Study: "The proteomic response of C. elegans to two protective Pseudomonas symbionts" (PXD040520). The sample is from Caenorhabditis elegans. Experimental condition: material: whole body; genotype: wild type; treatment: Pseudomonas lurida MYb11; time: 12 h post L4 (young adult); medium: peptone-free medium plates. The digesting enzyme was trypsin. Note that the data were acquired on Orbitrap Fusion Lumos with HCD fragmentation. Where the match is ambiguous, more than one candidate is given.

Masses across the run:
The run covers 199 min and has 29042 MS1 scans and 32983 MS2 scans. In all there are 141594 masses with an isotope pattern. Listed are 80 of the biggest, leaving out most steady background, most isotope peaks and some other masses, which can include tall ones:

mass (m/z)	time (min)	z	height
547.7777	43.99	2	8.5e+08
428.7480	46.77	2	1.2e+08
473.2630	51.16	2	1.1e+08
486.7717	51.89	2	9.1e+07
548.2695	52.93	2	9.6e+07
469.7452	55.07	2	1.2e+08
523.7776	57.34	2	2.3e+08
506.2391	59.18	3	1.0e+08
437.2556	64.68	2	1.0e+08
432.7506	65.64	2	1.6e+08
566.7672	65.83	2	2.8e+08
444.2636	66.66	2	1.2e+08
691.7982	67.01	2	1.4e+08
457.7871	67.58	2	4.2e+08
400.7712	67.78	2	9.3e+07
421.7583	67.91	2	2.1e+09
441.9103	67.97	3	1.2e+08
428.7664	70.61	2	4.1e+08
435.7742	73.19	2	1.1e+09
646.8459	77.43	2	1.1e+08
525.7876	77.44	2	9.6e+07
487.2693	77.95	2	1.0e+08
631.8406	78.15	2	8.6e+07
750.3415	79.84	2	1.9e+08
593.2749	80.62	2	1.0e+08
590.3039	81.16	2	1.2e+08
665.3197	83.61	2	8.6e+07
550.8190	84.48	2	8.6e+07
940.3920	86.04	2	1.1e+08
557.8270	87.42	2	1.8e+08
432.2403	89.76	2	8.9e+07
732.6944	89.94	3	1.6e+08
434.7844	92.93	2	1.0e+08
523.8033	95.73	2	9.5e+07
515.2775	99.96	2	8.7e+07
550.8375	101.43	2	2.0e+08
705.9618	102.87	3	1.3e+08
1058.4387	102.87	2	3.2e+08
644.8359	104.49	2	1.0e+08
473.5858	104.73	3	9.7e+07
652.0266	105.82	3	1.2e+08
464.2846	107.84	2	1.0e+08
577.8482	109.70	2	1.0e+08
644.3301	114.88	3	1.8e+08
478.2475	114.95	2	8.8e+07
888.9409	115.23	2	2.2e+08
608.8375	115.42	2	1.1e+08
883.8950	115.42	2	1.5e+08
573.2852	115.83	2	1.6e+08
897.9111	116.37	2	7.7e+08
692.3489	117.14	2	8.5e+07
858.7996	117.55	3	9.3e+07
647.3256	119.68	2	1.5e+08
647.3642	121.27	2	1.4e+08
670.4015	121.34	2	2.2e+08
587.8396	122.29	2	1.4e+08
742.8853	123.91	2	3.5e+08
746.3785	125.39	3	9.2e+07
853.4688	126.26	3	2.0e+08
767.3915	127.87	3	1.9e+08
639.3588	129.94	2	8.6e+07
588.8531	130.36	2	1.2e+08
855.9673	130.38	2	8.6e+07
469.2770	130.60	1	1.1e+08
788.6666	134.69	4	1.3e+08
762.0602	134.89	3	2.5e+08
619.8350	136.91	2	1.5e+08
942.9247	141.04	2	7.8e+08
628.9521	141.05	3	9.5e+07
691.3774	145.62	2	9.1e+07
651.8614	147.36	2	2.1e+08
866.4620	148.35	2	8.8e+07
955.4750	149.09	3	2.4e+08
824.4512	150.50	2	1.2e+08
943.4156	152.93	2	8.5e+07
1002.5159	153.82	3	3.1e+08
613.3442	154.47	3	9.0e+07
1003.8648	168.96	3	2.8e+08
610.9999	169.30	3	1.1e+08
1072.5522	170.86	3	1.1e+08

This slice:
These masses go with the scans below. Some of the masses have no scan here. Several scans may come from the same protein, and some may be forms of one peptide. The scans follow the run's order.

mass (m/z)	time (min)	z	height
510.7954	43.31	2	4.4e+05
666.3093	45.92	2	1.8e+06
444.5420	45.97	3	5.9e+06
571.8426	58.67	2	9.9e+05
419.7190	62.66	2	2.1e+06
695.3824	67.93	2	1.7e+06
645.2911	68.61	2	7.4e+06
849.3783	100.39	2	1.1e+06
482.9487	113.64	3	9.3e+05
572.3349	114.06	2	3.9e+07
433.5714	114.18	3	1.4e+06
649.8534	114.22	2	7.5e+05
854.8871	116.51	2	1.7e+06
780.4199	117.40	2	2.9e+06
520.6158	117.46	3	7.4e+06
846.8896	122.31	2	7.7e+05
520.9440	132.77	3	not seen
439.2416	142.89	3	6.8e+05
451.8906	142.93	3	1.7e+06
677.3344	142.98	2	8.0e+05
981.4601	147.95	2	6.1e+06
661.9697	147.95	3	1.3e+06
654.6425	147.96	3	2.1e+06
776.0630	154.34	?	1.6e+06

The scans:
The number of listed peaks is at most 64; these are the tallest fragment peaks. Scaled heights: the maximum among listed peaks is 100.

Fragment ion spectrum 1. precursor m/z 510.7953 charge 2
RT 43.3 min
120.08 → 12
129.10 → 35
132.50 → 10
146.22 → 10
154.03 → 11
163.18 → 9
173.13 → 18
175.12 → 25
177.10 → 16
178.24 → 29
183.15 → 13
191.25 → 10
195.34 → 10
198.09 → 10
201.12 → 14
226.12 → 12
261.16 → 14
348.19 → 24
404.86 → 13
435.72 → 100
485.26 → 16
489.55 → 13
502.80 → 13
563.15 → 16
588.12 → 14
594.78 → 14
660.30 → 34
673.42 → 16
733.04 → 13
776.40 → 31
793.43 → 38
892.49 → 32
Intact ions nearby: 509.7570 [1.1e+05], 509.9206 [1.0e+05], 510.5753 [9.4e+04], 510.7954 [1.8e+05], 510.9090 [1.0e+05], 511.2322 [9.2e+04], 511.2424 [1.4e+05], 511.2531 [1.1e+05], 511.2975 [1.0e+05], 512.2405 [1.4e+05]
Proposed peptide: KVQFAVSNK
How sure: confident, 99%
Alternatives: none
Protein: Protein disulfide-isomerase (pdi-3, G5ED07)
Ion assignments: 120.08 = imm F, 129.10 = y1-H2O, 261.16 = y2, 348.19 = y3, 776.40 = y7-NH3, 793.43 = y7, 892.49 = y8

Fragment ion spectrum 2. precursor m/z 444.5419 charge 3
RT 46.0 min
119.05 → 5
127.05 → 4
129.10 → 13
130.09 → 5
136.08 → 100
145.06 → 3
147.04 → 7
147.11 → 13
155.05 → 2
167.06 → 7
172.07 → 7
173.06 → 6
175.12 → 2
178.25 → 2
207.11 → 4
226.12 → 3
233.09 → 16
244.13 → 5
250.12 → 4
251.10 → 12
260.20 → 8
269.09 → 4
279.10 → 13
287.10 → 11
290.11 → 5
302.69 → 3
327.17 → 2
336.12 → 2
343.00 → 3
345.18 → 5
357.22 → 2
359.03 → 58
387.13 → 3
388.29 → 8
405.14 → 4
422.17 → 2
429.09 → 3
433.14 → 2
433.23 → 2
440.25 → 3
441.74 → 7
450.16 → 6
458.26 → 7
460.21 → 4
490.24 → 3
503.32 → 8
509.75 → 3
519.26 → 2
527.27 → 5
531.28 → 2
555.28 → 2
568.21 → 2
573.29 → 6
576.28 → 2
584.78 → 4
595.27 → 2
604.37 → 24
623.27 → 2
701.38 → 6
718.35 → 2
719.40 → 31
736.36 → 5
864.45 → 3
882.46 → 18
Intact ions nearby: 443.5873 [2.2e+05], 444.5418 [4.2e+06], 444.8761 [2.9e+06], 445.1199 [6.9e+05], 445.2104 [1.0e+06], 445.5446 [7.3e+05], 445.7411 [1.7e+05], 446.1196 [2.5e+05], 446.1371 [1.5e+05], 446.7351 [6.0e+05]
Proposed peptide: YDGNYDTDKIK
How sure: confident, 99%
Alternatives: none
Protein: Protein disulfide-isomerase (pdi-3, G5ED07)
Ion assignments: 129.10 = y1-H2O, 130.09 = y1-NH3, 136.08 = imm Y, 145.06 = internal DG-CO, 147.11 = y1, 172.07 = internal GN, 173.06 = internal DG, 244.13 = internal DK, 251.10 = a2, 260.20 = y2, 279.10 = b2, 287.10 = internal DGN, 302.69 = y5^2, 327.17 = internal TDK-H2O, 336.12 = b3, 345.18 = internal TDK, 357.22 = internal DKI, 388.29 = y3, 422.17 = a4, 433.14 = b4-NH3, 441.74 = y7^2, 450.16 = b4, 458.26 = internal TDKI, 460.21 = internal DTDK, 490.24 = y8-NH3^2, 503.32 = y4, 527.27 = y9^2, 584.78 = y10^2, 604.37 = y5, 701.38 = y6-H2O, 719.40 = y6, 864.45 = y7-H2O, 882.46 = y7

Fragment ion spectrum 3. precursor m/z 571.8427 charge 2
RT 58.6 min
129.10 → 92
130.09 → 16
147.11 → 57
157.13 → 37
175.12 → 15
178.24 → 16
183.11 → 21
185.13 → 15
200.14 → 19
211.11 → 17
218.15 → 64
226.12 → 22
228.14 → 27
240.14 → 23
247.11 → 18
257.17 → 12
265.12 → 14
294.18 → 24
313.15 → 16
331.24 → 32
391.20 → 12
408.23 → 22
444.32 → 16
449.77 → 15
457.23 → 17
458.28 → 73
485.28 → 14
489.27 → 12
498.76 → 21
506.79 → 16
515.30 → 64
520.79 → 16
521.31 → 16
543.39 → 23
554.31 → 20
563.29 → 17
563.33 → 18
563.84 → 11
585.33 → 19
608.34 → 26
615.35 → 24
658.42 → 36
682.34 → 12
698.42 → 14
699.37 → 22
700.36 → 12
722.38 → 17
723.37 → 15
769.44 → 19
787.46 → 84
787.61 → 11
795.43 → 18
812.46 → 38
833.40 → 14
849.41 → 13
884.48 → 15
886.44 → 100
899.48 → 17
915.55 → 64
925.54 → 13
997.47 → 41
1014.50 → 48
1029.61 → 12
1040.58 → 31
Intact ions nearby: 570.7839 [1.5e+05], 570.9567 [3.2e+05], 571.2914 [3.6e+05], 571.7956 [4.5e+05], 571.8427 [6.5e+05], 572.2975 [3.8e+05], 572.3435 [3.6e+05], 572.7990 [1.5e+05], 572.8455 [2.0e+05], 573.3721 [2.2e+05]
Proposed peptide: LNKEDVIIAK
How sure: confident, 99%
Alternatives: none
Protein: Protein disulfide-isomerase (pdi-3, G5ED07)
Ion assignments: 129.10 = y1-H2O, 130.09 = y1-NH3, 147.11 = y1, 157.13 = internal IA-CO, 185.13 = internal IA, 200.14 = a2, 211.11 = b2-NH3, 218.15 = y2, 228.14 = b2, 331.24 = y3, 444.32 = y4, 449.77 = y8-NH3^2, 457.23 = internal EDVI, 458.28 = y8^2, 485.28 = b4, 506.79 = y9-NH3^2, 515.30 = y9^2, 543.39 = y5, 658.42 = y6, 682.34 = b6-NH3, 699.37 = b6, 769.44 = y7-H2O, 787.46 = y7, 795.43 = b7-NH3, 812.46 = b7, 915.55 = y8, 925.54 = b8
Probable co-eluting peptide: KQYDSINFK [z=2] - 294.18 = y2, 408.23 = y3, 608.34 = y5, 723.37 = y6, 849.41 = b7, 886.44 = y7, 1014.50 = y8

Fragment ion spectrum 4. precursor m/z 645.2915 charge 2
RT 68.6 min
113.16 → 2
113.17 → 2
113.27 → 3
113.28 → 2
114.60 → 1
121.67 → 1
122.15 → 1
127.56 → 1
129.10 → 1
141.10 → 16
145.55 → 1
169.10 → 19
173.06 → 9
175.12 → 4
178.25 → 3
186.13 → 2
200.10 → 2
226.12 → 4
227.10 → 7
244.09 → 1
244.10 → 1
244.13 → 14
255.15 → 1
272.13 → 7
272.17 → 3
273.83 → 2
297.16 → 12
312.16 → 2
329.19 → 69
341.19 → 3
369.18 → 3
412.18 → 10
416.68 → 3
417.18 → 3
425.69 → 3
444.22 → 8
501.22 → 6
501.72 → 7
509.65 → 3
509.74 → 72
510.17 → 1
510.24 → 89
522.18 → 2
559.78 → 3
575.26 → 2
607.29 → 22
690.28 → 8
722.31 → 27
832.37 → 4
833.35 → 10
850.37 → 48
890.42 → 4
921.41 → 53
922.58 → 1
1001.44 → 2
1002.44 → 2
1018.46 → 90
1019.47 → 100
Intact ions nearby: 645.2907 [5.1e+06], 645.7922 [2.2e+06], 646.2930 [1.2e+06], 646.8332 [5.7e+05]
Proposed peptide: N(deam)GVPAQDYDGPR
How sure: confident, 98%
Alternatives: none
Protein: Protein disulfide-isomerase (pdi-3, G5ED07)
Ion assignments: 141.10 = internal PA-CO, 169.10 = internal PA, 173.06 = b2, 175.12 = y1, 200.10 = internal AQ, 244.09 = internal QD, 244.13 = a3, 255.15 = y2-NH3, 272.13 = b3, 272.17 = y2, 297.16 = internal PAQ, 312.16 = y3-NH3, 329.19 = y3, 341.19 = a4, 369.18 = b4, 412.18 = internal PAQD, 416.68 = y7-H2O^2, 425.69 = y7^2, 444.22 = y4, 501.22 = y9-NH3^2, 501.72 = y9-NH3^2 isotope, 509.74 = y9^2, 510.24 = y9^2 isotope, 607.29 = y5, 690.28 = internal PAQDYD, 722.31 = y6, 832.37 = y7-H2O, 833.35 = y7-NH3, 850.37 = y7, 921.41 = y8, 1001.44 = y9-NH3, 1002.44 = y9-NH3 isotope, 1018.46 = y9, 1019.47 = y9 isotope

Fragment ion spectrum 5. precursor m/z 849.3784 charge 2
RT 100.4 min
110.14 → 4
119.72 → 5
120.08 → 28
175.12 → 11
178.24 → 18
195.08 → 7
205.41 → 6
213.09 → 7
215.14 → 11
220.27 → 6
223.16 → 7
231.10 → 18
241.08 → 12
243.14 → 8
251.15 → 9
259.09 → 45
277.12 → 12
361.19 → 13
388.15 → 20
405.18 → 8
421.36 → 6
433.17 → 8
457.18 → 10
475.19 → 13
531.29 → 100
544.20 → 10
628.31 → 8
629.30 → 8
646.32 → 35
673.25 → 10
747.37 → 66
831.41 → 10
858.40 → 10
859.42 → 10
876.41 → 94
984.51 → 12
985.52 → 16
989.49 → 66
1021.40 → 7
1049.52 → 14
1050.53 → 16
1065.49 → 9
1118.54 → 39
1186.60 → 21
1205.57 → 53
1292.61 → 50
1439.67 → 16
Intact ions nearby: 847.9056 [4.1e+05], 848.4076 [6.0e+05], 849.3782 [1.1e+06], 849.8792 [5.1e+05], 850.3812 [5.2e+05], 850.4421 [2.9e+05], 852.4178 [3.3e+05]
Proposed peptide: EEFSSEIETN(deam)GLGER
How sure: confident, 99%
Alternatives: none
Protein: Protein disulfide-isomerase (pdi-3, G5ED07)
Ion assignments: 120.08 = imm F, 175.12 = y1, 215.14 = internal EI-CO, 231.10 = a2, 241.08 = b2-H2O, 243.14 = internal EI, 259.09 = b2, 277.12 = internal EF, 361.19 = y3, 388.15 = b3-H2O, 475.19 = b4-H2O, 531.29 = y5, 628.31 = y6-H2O, 629.30 = y6-NH3, 646.32 = y6, 747.37 = y7, 858.40 = y8-H2O, 876.41 = y8, 989.49 = y9, 1118.54 = y10, 1205.57 = y11, 1292.61 = y12, 1439.67 = y13

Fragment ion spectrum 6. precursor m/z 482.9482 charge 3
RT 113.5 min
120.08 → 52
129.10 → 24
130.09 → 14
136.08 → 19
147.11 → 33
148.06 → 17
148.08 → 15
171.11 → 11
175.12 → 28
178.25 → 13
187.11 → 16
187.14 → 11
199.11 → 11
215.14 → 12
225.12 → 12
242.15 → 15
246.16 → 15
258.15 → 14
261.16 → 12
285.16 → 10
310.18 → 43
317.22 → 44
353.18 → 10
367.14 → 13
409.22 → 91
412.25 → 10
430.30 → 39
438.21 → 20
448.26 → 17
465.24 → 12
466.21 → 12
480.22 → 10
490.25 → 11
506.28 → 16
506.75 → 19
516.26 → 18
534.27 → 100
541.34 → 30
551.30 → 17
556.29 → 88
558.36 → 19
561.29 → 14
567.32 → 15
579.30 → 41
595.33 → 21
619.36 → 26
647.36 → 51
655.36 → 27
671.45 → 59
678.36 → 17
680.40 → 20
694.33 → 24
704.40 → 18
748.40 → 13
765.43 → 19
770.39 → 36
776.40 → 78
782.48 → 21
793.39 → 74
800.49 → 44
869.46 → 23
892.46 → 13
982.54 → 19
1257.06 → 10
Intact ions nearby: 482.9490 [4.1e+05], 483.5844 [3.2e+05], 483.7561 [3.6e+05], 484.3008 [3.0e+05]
Proposed peptide: FRETIELQIGLK
How sure: confident, 99%
Alternatives: none
Protein: Large ribosomal subunit protein uL1 (rpl-10a, Q9N4I4)
Ion assignments: 120.08 = imm F, 129.10 = y1-H2O, 130.09 = y1-NH3, 147.11 = y1, 317.22 = y3, 412.25 = internal LQIG, 430.30 = y4, 506.28 = a4, 516.26 = b4-H2O, 534.27 = b4, 541.34 = y5-NH3, 558.36 = y5, 619.36 = a5, 647.36 = b5, 671.45 = y6, 748.40 = a6, 776.40 = b6, 782.48 = y7-H2O, 800.49 = y7

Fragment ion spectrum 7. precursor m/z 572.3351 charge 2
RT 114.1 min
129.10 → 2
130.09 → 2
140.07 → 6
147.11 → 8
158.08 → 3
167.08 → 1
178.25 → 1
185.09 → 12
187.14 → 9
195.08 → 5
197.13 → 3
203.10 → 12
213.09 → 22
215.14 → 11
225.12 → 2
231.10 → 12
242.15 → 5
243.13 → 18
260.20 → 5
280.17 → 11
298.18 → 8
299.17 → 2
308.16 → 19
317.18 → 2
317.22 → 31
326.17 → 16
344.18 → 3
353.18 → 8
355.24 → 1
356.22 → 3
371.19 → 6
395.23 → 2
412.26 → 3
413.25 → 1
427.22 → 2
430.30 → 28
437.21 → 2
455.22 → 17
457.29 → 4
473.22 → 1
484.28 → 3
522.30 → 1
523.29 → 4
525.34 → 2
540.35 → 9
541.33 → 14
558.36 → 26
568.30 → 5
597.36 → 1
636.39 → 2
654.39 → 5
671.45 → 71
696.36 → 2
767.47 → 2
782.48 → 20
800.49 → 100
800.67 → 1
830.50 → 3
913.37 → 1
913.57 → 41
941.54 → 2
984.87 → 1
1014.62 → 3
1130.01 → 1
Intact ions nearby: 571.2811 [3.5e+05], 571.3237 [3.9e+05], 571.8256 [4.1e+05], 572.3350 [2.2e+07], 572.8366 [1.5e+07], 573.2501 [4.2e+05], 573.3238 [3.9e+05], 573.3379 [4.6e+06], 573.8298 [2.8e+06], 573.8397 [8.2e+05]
Relative to scan 6, this peptide measures about 303.17 Da lighter. The peaks in common include that scan's y1, y3, y4, y5, y6 and y7. Moved by the same mass: scan 6's b4 to 231.10 (b2 here), b5 to 344.18 (b3 here), b6 to 473.22 (b4 here).
Proposed peptide: ETIELQIGLK
How sure: confident, 99%
Alternatives: none
Protein: Large ribosomal subunit protein uL1 (rpl-10a, Q9N4I4)
Ion assignments: 129.10 = y1-H2O, 130.09 = y1-NH3, 147.11 = y1, 187.14 = internal TI-CO, 197.13 = internal TI-H2O, 203.10 = a2, 213.09 = b2-H2O, 215.14 = internal TI, 225.12 = internal IE-H2O, 231.10 = b2, 242.15 = internal LQ, 243.13 = internal IE, 260.20 = y2, 299.17 = internal QIG, 317.22 = y3, 326.17 = b3-H2O, 344.18 = b3, 353.18 = internal ELQ-H2O, 355.24 = internal LQI, 356.22 = internal IEL, 371.19 = internal ELQ, 412.26 = internal LQIG, 430.30 = y4, 455.22 = b4-H2O, 457.29 = y8^2, 473.22 = b4, 484.28 = internal IELQ, 541.33 = y5-NH3, 558.36 = y5, 568.30 = b5-H2O, 671.45 = y6, 696.36 = b6-H2O, 782.48 = y7-H2O, 800.49 = y7, 913.57 = y8, 1014.62 = y9

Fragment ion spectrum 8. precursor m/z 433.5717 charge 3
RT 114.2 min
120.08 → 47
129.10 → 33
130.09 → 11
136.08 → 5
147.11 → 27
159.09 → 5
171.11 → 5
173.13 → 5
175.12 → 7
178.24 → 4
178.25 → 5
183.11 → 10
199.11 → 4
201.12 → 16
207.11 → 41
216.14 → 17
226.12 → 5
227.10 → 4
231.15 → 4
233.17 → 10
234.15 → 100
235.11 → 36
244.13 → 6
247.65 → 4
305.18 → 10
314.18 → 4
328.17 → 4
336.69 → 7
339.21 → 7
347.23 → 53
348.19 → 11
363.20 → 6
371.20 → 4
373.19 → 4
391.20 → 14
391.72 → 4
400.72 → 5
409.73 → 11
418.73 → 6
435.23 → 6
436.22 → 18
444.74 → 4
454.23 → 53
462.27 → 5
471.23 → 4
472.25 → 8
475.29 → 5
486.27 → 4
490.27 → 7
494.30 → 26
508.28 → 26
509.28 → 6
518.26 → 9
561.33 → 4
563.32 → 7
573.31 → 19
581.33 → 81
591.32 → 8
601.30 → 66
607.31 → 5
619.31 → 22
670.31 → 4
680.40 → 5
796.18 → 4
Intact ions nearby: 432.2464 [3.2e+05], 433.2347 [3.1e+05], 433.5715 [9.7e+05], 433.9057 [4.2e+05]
Proposed peptide: EVKDFVSFISK
How sure: confident, 99%
Alternatives: none
Protein: Protein disulfide-isomerase (pdi-3, G5ED07)
Ion assignments: 120.08 = imm F, 129.10 = y1-H2O, 130.09 = y1-NH3, 147.11 = y1, 201.12 = a2, 207.11 = internal SF-CO, 216.14 = y2-H2O, 234.15 = y2, 235.11 = internal SF, 244.13 = internal KD, 247.65 = y4^2, 339.21 = b3-H2O, 347.23 = y3, 348.19 = internal SFI, 391.20 = internal KDF, 435.23 = internal SFIS, 454.23 = b4-H2O, 472.25 = b4, 490.27 = internal VKDF, 494.30 = y4, 563.32 = y5-H2O, 581.33 = y5, 591.32 = a5, 601.30 = b5-H2O, 619.31 = b5, 680.40 = y6

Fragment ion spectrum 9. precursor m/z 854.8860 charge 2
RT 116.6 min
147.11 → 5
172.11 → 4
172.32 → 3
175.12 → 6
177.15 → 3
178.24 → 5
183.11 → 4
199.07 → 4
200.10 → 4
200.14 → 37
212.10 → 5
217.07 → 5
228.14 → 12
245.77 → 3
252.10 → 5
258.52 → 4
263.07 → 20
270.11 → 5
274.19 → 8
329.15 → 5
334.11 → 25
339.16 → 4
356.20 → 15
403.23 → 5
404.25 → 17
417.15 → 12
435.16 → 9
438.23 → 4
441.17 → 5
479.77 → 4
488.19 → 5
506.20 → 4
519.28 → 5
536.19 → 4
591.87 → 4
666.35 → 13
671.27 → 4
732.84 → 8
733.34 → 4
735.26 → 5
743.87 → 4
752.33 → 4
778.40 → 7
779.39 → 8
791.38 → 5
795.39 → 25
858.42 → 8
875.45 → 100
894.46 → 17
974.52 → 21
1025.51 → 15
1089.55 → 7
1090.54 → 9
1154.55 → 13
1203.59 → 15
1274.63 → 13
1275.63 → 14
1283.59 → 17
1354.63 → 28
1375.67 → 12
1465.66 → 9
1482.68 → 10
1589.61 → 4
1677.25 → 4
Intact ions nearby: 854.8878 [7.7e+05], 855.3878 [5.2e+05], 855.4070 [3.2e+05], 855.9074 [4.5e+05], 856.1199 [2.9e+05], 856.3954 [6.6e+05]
Proposed peptide: M(ox)DATANDVPPMFEVR
How sure: confident, 99%
Alternatives: none
Protein: Protein disulfide-isomerase (pdi-3, G5ED07)
Ion assignments: 175.12 = y1, 199.07 = b2-CH4SO, 263.07 = b2, 270.11 = b3-CH4SO, 274.19 = y2, 329.15 = internal NDV, 334.11 = b3, 403.23 = y3, 417.15 = b4-H2O, 435.16 = b4, 438.23 = y7^2, 488.19 = b5-H2O, 506.20 = b5, 671.27 = b7-CH4SO, 735.26 = b7, 778.40 = y6, 858.42 = y7-NH3, 875.45 = y7, 974.52 = y8, 1089.55 = y9, 1090.54 = y9 isotope, 1203.59 = y10, 1274.63 = y11, 1275.63 = y11 isotope, 1375.67 = y12
Probable co-eluting peptide: NIQAEEMVEFDSGIK [z=2] - 147.11 = y1, 228.14 = b2, 356.20 = b3, 404.25 = y4, 519.28 = y5, 666.35 = y6, 795.39 = y7, 894.46 = y8, 1025.51 = y9, 1154.55 = y10, 1283.59 = y11, 1354.63 = y12, 1482.68 = y13

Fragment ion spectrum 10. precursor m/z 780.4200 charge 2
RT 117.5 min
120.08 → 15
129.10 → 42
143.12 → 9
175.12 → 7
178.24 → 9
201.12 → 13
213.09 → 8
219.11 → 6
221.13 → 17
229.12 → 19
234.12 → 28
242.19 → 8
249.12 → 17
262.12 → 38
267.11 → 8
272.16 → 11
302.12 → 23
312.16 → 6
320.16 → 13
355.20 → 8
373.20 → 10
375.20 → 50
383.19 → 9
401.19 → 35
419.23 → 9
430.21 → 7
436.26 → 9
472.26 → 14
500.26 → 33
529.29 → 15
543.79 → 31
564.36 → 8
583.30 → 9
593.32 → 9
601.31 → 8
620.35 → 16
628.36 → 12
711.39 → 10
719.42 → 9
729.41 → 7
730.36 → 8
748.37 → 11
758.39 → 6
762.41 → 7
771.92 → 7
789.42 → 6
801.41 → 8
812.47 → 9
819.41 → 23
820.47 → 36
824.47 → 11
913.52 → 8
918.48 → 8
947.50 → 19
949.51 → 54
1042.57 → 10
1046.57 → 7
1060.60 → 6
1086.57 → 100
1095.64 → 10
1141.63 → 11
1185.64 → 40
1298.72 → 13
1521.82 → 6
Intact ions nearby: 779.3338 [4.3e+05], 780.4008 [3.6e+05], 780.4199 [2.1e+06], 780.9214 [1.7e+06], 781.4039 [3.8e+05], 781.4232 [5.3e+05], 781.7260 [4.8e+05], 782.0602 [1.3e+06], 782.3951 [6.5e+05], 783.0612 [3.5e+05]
Proposed peptide: NFLVHETVGFAGIR
How sure: confident, 99%
Alternatives: none
Protein: Protein disulfide-isomerase (pdi-3, G5ED07)
Ion assignments: 120.08 = imm F, 175.12 = y1, 201.12 = internal TV, 219.11 = internal FA, 234.12 = a2, 262.12 = b2, 267.11 = internal HE, 375.20 = b3, 543.79 = y10^2, 593.32 = y11^2, 620.35 = y6, 719.42 = y7, 820.47 = y8, 949.51 = y9, 1086.57 = y10, 1185.64 = y11, 1298.72 = y12

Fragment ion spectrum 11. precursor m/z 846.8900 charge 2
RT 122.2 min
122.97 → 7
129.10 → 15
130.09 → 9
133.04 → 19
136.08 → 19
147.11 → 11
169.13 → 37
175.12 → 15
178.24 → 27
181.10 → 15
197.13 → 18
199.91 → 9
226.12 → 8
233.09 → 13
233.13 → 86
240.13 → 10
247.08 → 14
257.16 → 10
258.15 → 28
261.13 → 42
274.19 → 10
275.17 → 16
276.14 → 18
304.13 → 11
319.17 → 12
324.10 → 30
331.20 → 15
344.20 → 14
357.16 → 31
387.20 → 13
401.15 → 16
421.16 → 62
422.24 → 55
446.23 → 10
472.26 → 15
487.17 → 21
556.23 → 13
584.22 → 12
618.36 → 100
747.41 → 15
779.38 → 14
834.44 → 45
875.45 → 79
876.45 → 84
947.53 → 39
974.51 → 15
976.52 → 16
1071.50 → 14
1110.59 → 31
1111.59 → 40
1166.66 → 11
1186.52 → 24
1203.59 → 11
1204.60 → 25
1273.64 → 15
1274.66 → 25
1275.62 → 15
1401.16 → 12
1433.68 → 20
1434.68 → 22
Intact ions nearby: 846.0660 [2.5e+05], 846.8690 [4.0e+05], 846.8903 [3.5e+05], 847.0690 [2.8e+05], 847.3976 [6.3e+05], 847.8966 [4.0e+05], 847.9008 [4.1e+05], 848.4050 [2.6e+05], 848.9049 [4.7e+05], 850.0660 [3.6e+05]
Compared with scan 9, the neutral mass is about 15.99 Da lighter. Shared peaks include that scan's y1, y2, y7, y8 and y10. Moved by the same mass: scan 9's b2 to 247.08.
Proposed peptide: MDATANDVPPMFEVR
How sure: probable, 90%
Alternatives: none
Protein: Protein disulfide-isomerase (pdi-3, G5ED07)
Ion assignments: 175.12 = y1, 247.08 = b2, 257.16 = y2-NH3, 274.19 = y2, 401.15 = b4-H2O, 875.45 = y7, 876.45 = y7 isotope, 974.51 = y8, 1203.59 = y10
Probable co-eluting peptide: M(ox)LC(cam)YYLSEPVFQK [z=2] - 147.11 = y1, 261.13 = b2, 275.17 = y2, 421.16 = b3, 422.24 = y3, 584.22 = b4, 618.36 = y5, 747.41 = y6, 834.44 = y7, 1110.59 = y9, 1433.68 = y11

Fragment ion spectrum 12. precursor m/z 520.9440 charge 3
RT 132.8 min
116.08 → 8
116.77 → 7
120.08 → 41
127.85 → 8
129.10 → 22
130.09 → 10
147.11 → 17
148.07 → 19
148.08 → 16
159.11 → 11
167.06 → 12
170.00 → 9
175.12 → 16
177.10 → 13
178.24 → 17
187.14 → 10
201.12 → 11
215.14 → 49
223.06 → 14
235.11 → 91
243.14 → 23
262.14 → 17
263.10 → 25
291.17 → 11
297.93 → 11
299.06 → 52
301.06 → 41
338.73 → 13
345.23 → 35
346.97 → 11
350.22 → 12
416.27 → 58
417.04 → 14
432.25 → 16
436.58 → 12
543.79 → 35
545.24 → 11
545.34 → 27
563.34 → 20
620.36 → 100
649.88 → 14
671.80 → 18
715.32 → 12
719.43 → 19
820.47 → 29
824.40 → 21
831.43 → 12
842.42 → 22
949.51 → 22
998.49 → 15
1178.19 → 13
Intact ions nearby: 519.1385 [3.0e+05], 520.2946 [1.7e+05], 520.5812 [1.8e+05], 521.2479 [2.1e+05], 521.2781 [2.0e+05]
Relative to scan 10, this peptide measures about 0.98 Da heavier. The peaks in common include scan 10's y1, y6, y7, y8, y9 and y10^2. Moved by the same mass: scan 10's b2 to 263.10.
Proposed peptide: N(deam)FLVHETVGFAGIR
How sure: confident, 98%
Alternatives: none
Protein: Protein disulfide-isomerase (pdi-3, G5ED07)
Ion assignments: 120.08 = imm F, 175.12 = y1, 201.12 = internal TV, 235.11 = a2, 263.10 = b2, 345.23 = y3, 350.22 = internal LVH, 416.27 = y4, 543.79 = y10^2, 563.34 = y5, 620.36 = y6, 649.88 = y12^2, 719.43 = y7, 820.47 = y8, 824.40 = b7-H2O, 842.42 = b7, 949.51 = y9, 998.49 = b9

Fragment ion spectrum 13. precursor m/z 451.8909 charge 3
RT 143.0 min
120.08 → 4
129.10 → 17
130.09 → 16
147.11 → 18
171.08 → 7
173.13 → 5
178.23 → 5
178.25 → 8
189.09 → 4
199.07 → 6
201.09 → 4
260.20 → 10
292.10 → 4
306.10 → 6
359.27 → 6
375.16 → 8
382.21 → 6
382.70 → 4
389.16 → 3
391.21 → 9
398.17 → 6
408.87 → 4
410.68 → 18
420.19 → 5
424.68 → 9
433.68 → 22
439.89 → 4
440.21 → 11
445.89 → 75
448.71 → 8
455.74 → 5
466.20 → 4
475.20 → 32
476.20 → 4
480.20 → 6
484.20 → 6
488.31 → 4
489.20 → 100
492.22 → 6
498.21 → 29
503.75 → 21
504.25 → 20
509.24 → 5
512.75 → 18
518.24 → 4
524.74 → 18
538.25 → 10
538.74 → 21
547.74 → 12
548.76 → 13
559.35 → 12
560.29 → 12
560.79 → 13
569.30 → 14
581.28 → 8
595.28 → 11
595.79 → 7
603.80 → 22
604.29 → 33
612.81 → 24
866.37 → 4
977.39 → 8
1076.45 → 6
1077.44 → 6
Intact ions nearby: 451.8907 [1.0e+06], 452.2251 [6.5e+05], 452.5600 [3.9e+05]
Proposed peptide: ESLNEAIAEVLK + a calcium ion in place of two protons (+37.947 Da) (site open)
How sure: probable, 90%
Alternatives: none
Protein: Large ribosomal subunit protein uL1 (rpl-10a, Q9N4I4)
Ion assignments: 129.10 = y1-H2O, 130.09 = y1-NH3, 147.11 = y1, 189.09 = a2, 199.07 = b2-H2O, 201.09 = internal AE, 260.20 = y2, 359.27 = y3, 445.89 = precursor-H2O^3, 455.74 = y8^2, 488.31 = y4, 503.75 = y9-H2O^2, 504.25 = y9-NH3^2, 512.75 = y9^2, 559.35 = y5, 560.29 = y10-H2O^2, 560.79 = y10-NH3^2, 569.30 = y10^2, 612.81 = y11^2, 977.39 = b9-H2O, 1077.44 = b10-NH3

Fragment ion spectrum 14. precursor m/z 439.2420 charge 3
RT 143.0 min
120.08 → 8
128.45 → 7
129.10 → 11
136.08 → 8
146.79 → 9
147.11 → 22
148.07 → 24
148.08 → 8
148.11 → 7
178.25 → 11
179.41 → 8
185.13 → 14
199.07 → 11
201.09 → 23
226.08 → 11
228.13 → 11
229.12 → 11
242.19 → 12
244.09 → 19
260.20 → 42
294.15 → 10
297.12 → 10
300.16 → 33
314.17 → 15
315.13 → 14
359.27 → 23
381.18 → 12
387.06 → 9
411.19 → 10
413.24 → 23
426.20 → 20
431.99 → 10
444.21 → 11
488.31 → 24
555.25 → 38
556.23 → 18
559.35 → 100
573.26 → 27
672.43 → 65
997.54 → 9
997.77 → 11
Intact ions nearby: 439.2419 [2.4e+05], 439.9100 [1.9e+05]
Against scan 13, the neutral mass is about 37.95 Da lighter. Shared peaks include scan 13's y1, y2, y3, y4 and y5.
Proposed peptide: ESLNEAIAEVLK
How sure: confident, 99%
Alternatives: none
Protein: Large ribosomal subunit protein uL1 (rpl-10a, Q9N4I4)
Ion assignments: 129.10 = y1-H2O, 147.11 = y1, 185.13 = internal AI, 199.07 = b2-H2O, 201.09 = internal EA, 228.13 = internal LN, 229.12 = internal EV, 242.19 = y2-H2O, 244.09 = internal NE, 260.20 = y2, 300.16 = internal AEV, 314.17 = internal EAI, 315.13 = internal NEA, 359.27 = y3, 413.24 = internal IAEV, 426.20 = b4-H2O, 444.21 = b4, 488.31 = y4, 555.25 = b5-H2O, 556.23 = b5-NH3, 559.35 = y5, 573.26 = b5, 672.43 = y6

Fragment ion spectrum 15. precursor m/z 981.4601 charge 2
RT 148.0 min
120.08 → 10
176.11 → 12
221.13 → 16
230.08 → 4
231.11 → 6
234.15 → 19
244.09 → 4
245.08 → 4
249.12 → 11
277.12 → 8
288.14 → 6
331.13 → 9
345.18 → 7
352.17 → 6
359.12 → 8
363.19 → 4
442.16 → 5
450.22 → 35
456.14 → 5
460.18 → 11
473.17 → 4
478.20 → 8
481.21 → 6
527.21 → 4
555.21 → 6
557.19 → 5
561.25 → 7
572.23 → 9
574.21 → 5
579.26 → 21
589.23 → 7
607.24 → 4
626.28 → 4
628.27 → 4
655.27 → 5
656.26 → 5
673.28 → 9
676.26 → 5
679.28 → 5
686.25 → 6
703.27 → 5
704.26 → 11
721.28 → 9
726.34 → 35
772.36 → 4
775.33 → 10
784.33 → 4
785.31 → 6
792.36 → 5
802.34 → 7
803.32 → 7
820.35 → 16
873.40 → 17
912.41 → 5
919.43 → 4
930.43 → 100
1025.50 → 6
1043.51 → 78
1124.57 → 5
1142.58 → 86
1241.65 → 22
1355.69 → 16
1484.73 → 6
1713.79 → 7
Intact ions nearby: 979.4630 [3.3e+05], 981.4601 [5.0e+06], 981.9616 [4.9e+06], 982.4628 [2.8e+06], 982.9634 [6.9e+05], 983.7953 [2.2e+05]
Proposed peptide: FTGGDENVVIGFFESESK
How sure: confident, 99%
Alternatives: none
Protein: Protein disulfide-isomerase (pdi-3, G5ED07)
Ion assignments: 120.08 = imm F, 221.13 = a2, 230.08 = internal GGD, 231.11 = b2-H2O, 234.15 = y2, 244.09 = internal EN, 245.08 = internal DE, 249.12 = b2, 277.12 = internal FE, 288.14 = b3-H2O, 331.13 = internal TGGD, 345.18 = y3-H2O, 352.17 = internal GFF, 359.12 = internal DEN, 363.19 = y3, 450.22 = y4, 478.20 = b5, 481.21 = internal GFFE, 561.25 = y5-H2O, 579.26 = y5, 589.23 = b6-H2O, 607.24 = b6, 703.27 = b7-H2O, 704.26 = b7-NH3, 721.28 = b7, 726.34 = y6, 792.36 = a8, 802.34 = b8-H2O, 803.32 = b8-NH3, 820.35 = b8, 873.40 = y7, 912.41 = y8-H2O, 919.43 = b9, 930.43 = y8, 1025.50 = y9-H2O, 1043.51 = y9, 1124.57 = y10-H2O, 1142.58 = y10, 1241.65 = y11, 1355.69 = y12, 1484.73 = y13, 1713.79 = y16

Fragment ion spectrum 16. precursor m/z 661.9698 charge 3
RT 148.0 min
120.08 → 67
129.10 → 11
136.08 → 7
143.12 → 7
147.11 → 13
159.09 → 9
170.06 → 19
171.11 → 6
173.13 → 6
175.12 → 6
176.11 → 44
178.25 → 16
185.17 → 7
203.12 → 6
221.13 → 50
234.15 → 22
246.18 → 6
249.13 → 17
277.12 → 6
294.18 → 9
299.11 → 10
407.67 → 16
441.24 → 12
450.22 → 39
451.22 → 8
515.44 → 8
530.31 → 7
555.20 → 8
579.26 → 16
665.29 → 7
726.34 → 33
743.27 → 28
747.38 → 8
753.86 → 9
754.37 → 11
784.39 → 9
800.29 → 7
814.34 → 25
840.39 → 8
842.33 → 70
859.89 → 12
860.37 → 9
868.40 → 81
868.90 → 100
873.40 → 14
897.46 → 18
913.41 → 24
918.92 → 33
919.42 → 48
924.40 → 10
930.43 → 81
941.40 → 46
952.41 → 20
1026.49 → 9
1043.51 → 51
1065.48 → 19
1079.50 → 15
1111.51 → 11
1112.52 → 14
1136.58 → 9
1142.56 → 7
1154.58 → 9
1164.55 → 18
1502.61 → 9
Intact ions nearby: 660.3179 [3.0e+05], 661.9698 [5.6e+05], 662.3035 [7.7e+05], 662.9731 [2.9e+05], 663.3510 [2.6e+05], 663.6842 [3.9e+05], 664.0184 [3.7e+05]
Relative to scan 15, this peptide measures about 21.98 Da heavier. The peaks in common include scan 15's b2, y2, y4, y5, y6, y7, y8 and y9. Moved by the same mass: that scan's b7 to 743.27, b8 to 842.33, b9 to 941.40.
Proposed peptide: FTGGDENVVIGFFESESK + a sodium ion in place of a proton (+21.982 Da) (site open)
How sure: probable, 90%
Alternatives: none
Protein: Protein disulfide-isomerase (pdi-3, G5ED07)
Ion assignments: 120.08 = imm F, 129.10 = y1-H2O, 143.12 = internal IG-CO, 147.11 = y1, 171.11 = internal IG, 221.13 = a2, 234.15 = y2, 249.13 = b2, 277.12 = internal FE, 450.22 = y4, 579.26 = y5, 726.34 = y6, 743.27 = b7, 753.86 = y13^2, 754.37 = y13^2 isotope, 814.34 = a8, 842.33 = b8, 859.89 = y16-NH3^2, 868.40 = y16^2, 868.90 = y16^2 isotope, 873.40 = y7, 913.41 = a9, 918.92 = y17^2, 919.42 = y17^2 isotope, 930.43 = y8, 941.40 = b9, 1026.49 = y9-NH3, 1043.51 = y9, 1111.51 = b11

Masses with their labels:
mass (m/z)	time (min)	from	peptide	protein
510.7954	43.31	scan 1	KVQFAVSNK	pdi-3
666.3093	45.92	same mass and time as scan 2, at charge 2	YDGNYDTDKIK	pdi-3
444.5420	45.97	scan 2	YDGNYDTDKIK	pdi-3
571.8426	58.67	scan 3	LNKEDVIIAK	pdi-3
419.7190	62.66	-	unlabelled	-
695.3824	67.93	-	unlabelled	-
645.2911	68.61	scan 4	N(deam)GVPAQDYDGPR	pdi-3
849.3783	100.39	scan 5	EEFSSEIETN(deam)GLGER	pdi-3
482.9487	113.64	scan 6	FRETIELQIGLK	rpl-10a
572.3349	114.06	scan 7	ETIELQIGLK	rpl-10a
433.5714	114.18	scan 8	EVKDFVSFISK	pdi-3
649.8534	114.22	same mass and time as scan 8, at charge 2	EVKDFVSFISK	pdi-3
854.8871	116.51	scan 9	M(ox)DATANDVPPMFEVR	pdi-3
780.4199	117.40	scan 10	NFLVHETVGFAGIR	pdi-3
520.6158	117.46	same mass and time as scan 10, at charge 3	NFLVHETVGFAGIR	pdi-3
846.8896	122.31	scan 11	MDATANDVPPMFEVR	pdi-3
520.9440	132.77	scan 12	N(deam)FLVHETVGFAGIR	pdi-3
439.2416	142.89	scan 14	ESLNEAIAEVLK	rpl-10a
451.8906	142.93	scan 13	ESLNEAIAEVLK plus a calcium ion in place of two protons (+37.947 Da), site not determined	rpl-10a
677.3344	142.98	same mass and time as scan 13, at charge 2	ESLNEAIAEVLK and a calcium ion in place of two protons (+37.947 Da), position not fixed by the fragments	rpl-10a
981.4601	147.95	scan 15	FTGGDENVVIGFFESESK	pdi-3
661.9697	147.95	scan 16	FTGGDENVVIGFFESESK with a sodium ion in place of a proton (+21.982 Da); the site is not settled	pdi-3
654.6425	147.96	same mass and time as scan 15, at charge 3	FTGGDENVVIGFFESESK	pdi-3
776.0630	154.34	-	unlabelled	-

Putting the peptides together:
- Scans 1, 2, 3, 4, 5, 8, 9, 10, 11, 12, 15 and 16: 9 peptides of Protein disulfide-isomerase (pdi-3, G5ED07). These scans cover residues 103-114, 143-160, 215-239, 285-308, 409-433 and 457-467 of its 488 residues.
- Scans 6, 7, 13 and 14: 3 peptides of Large ribosomal subunit protein uL1 (rpl-10a, Q9N4I4). These scans cover residues 7-18 and 27-38 of its 216 residues.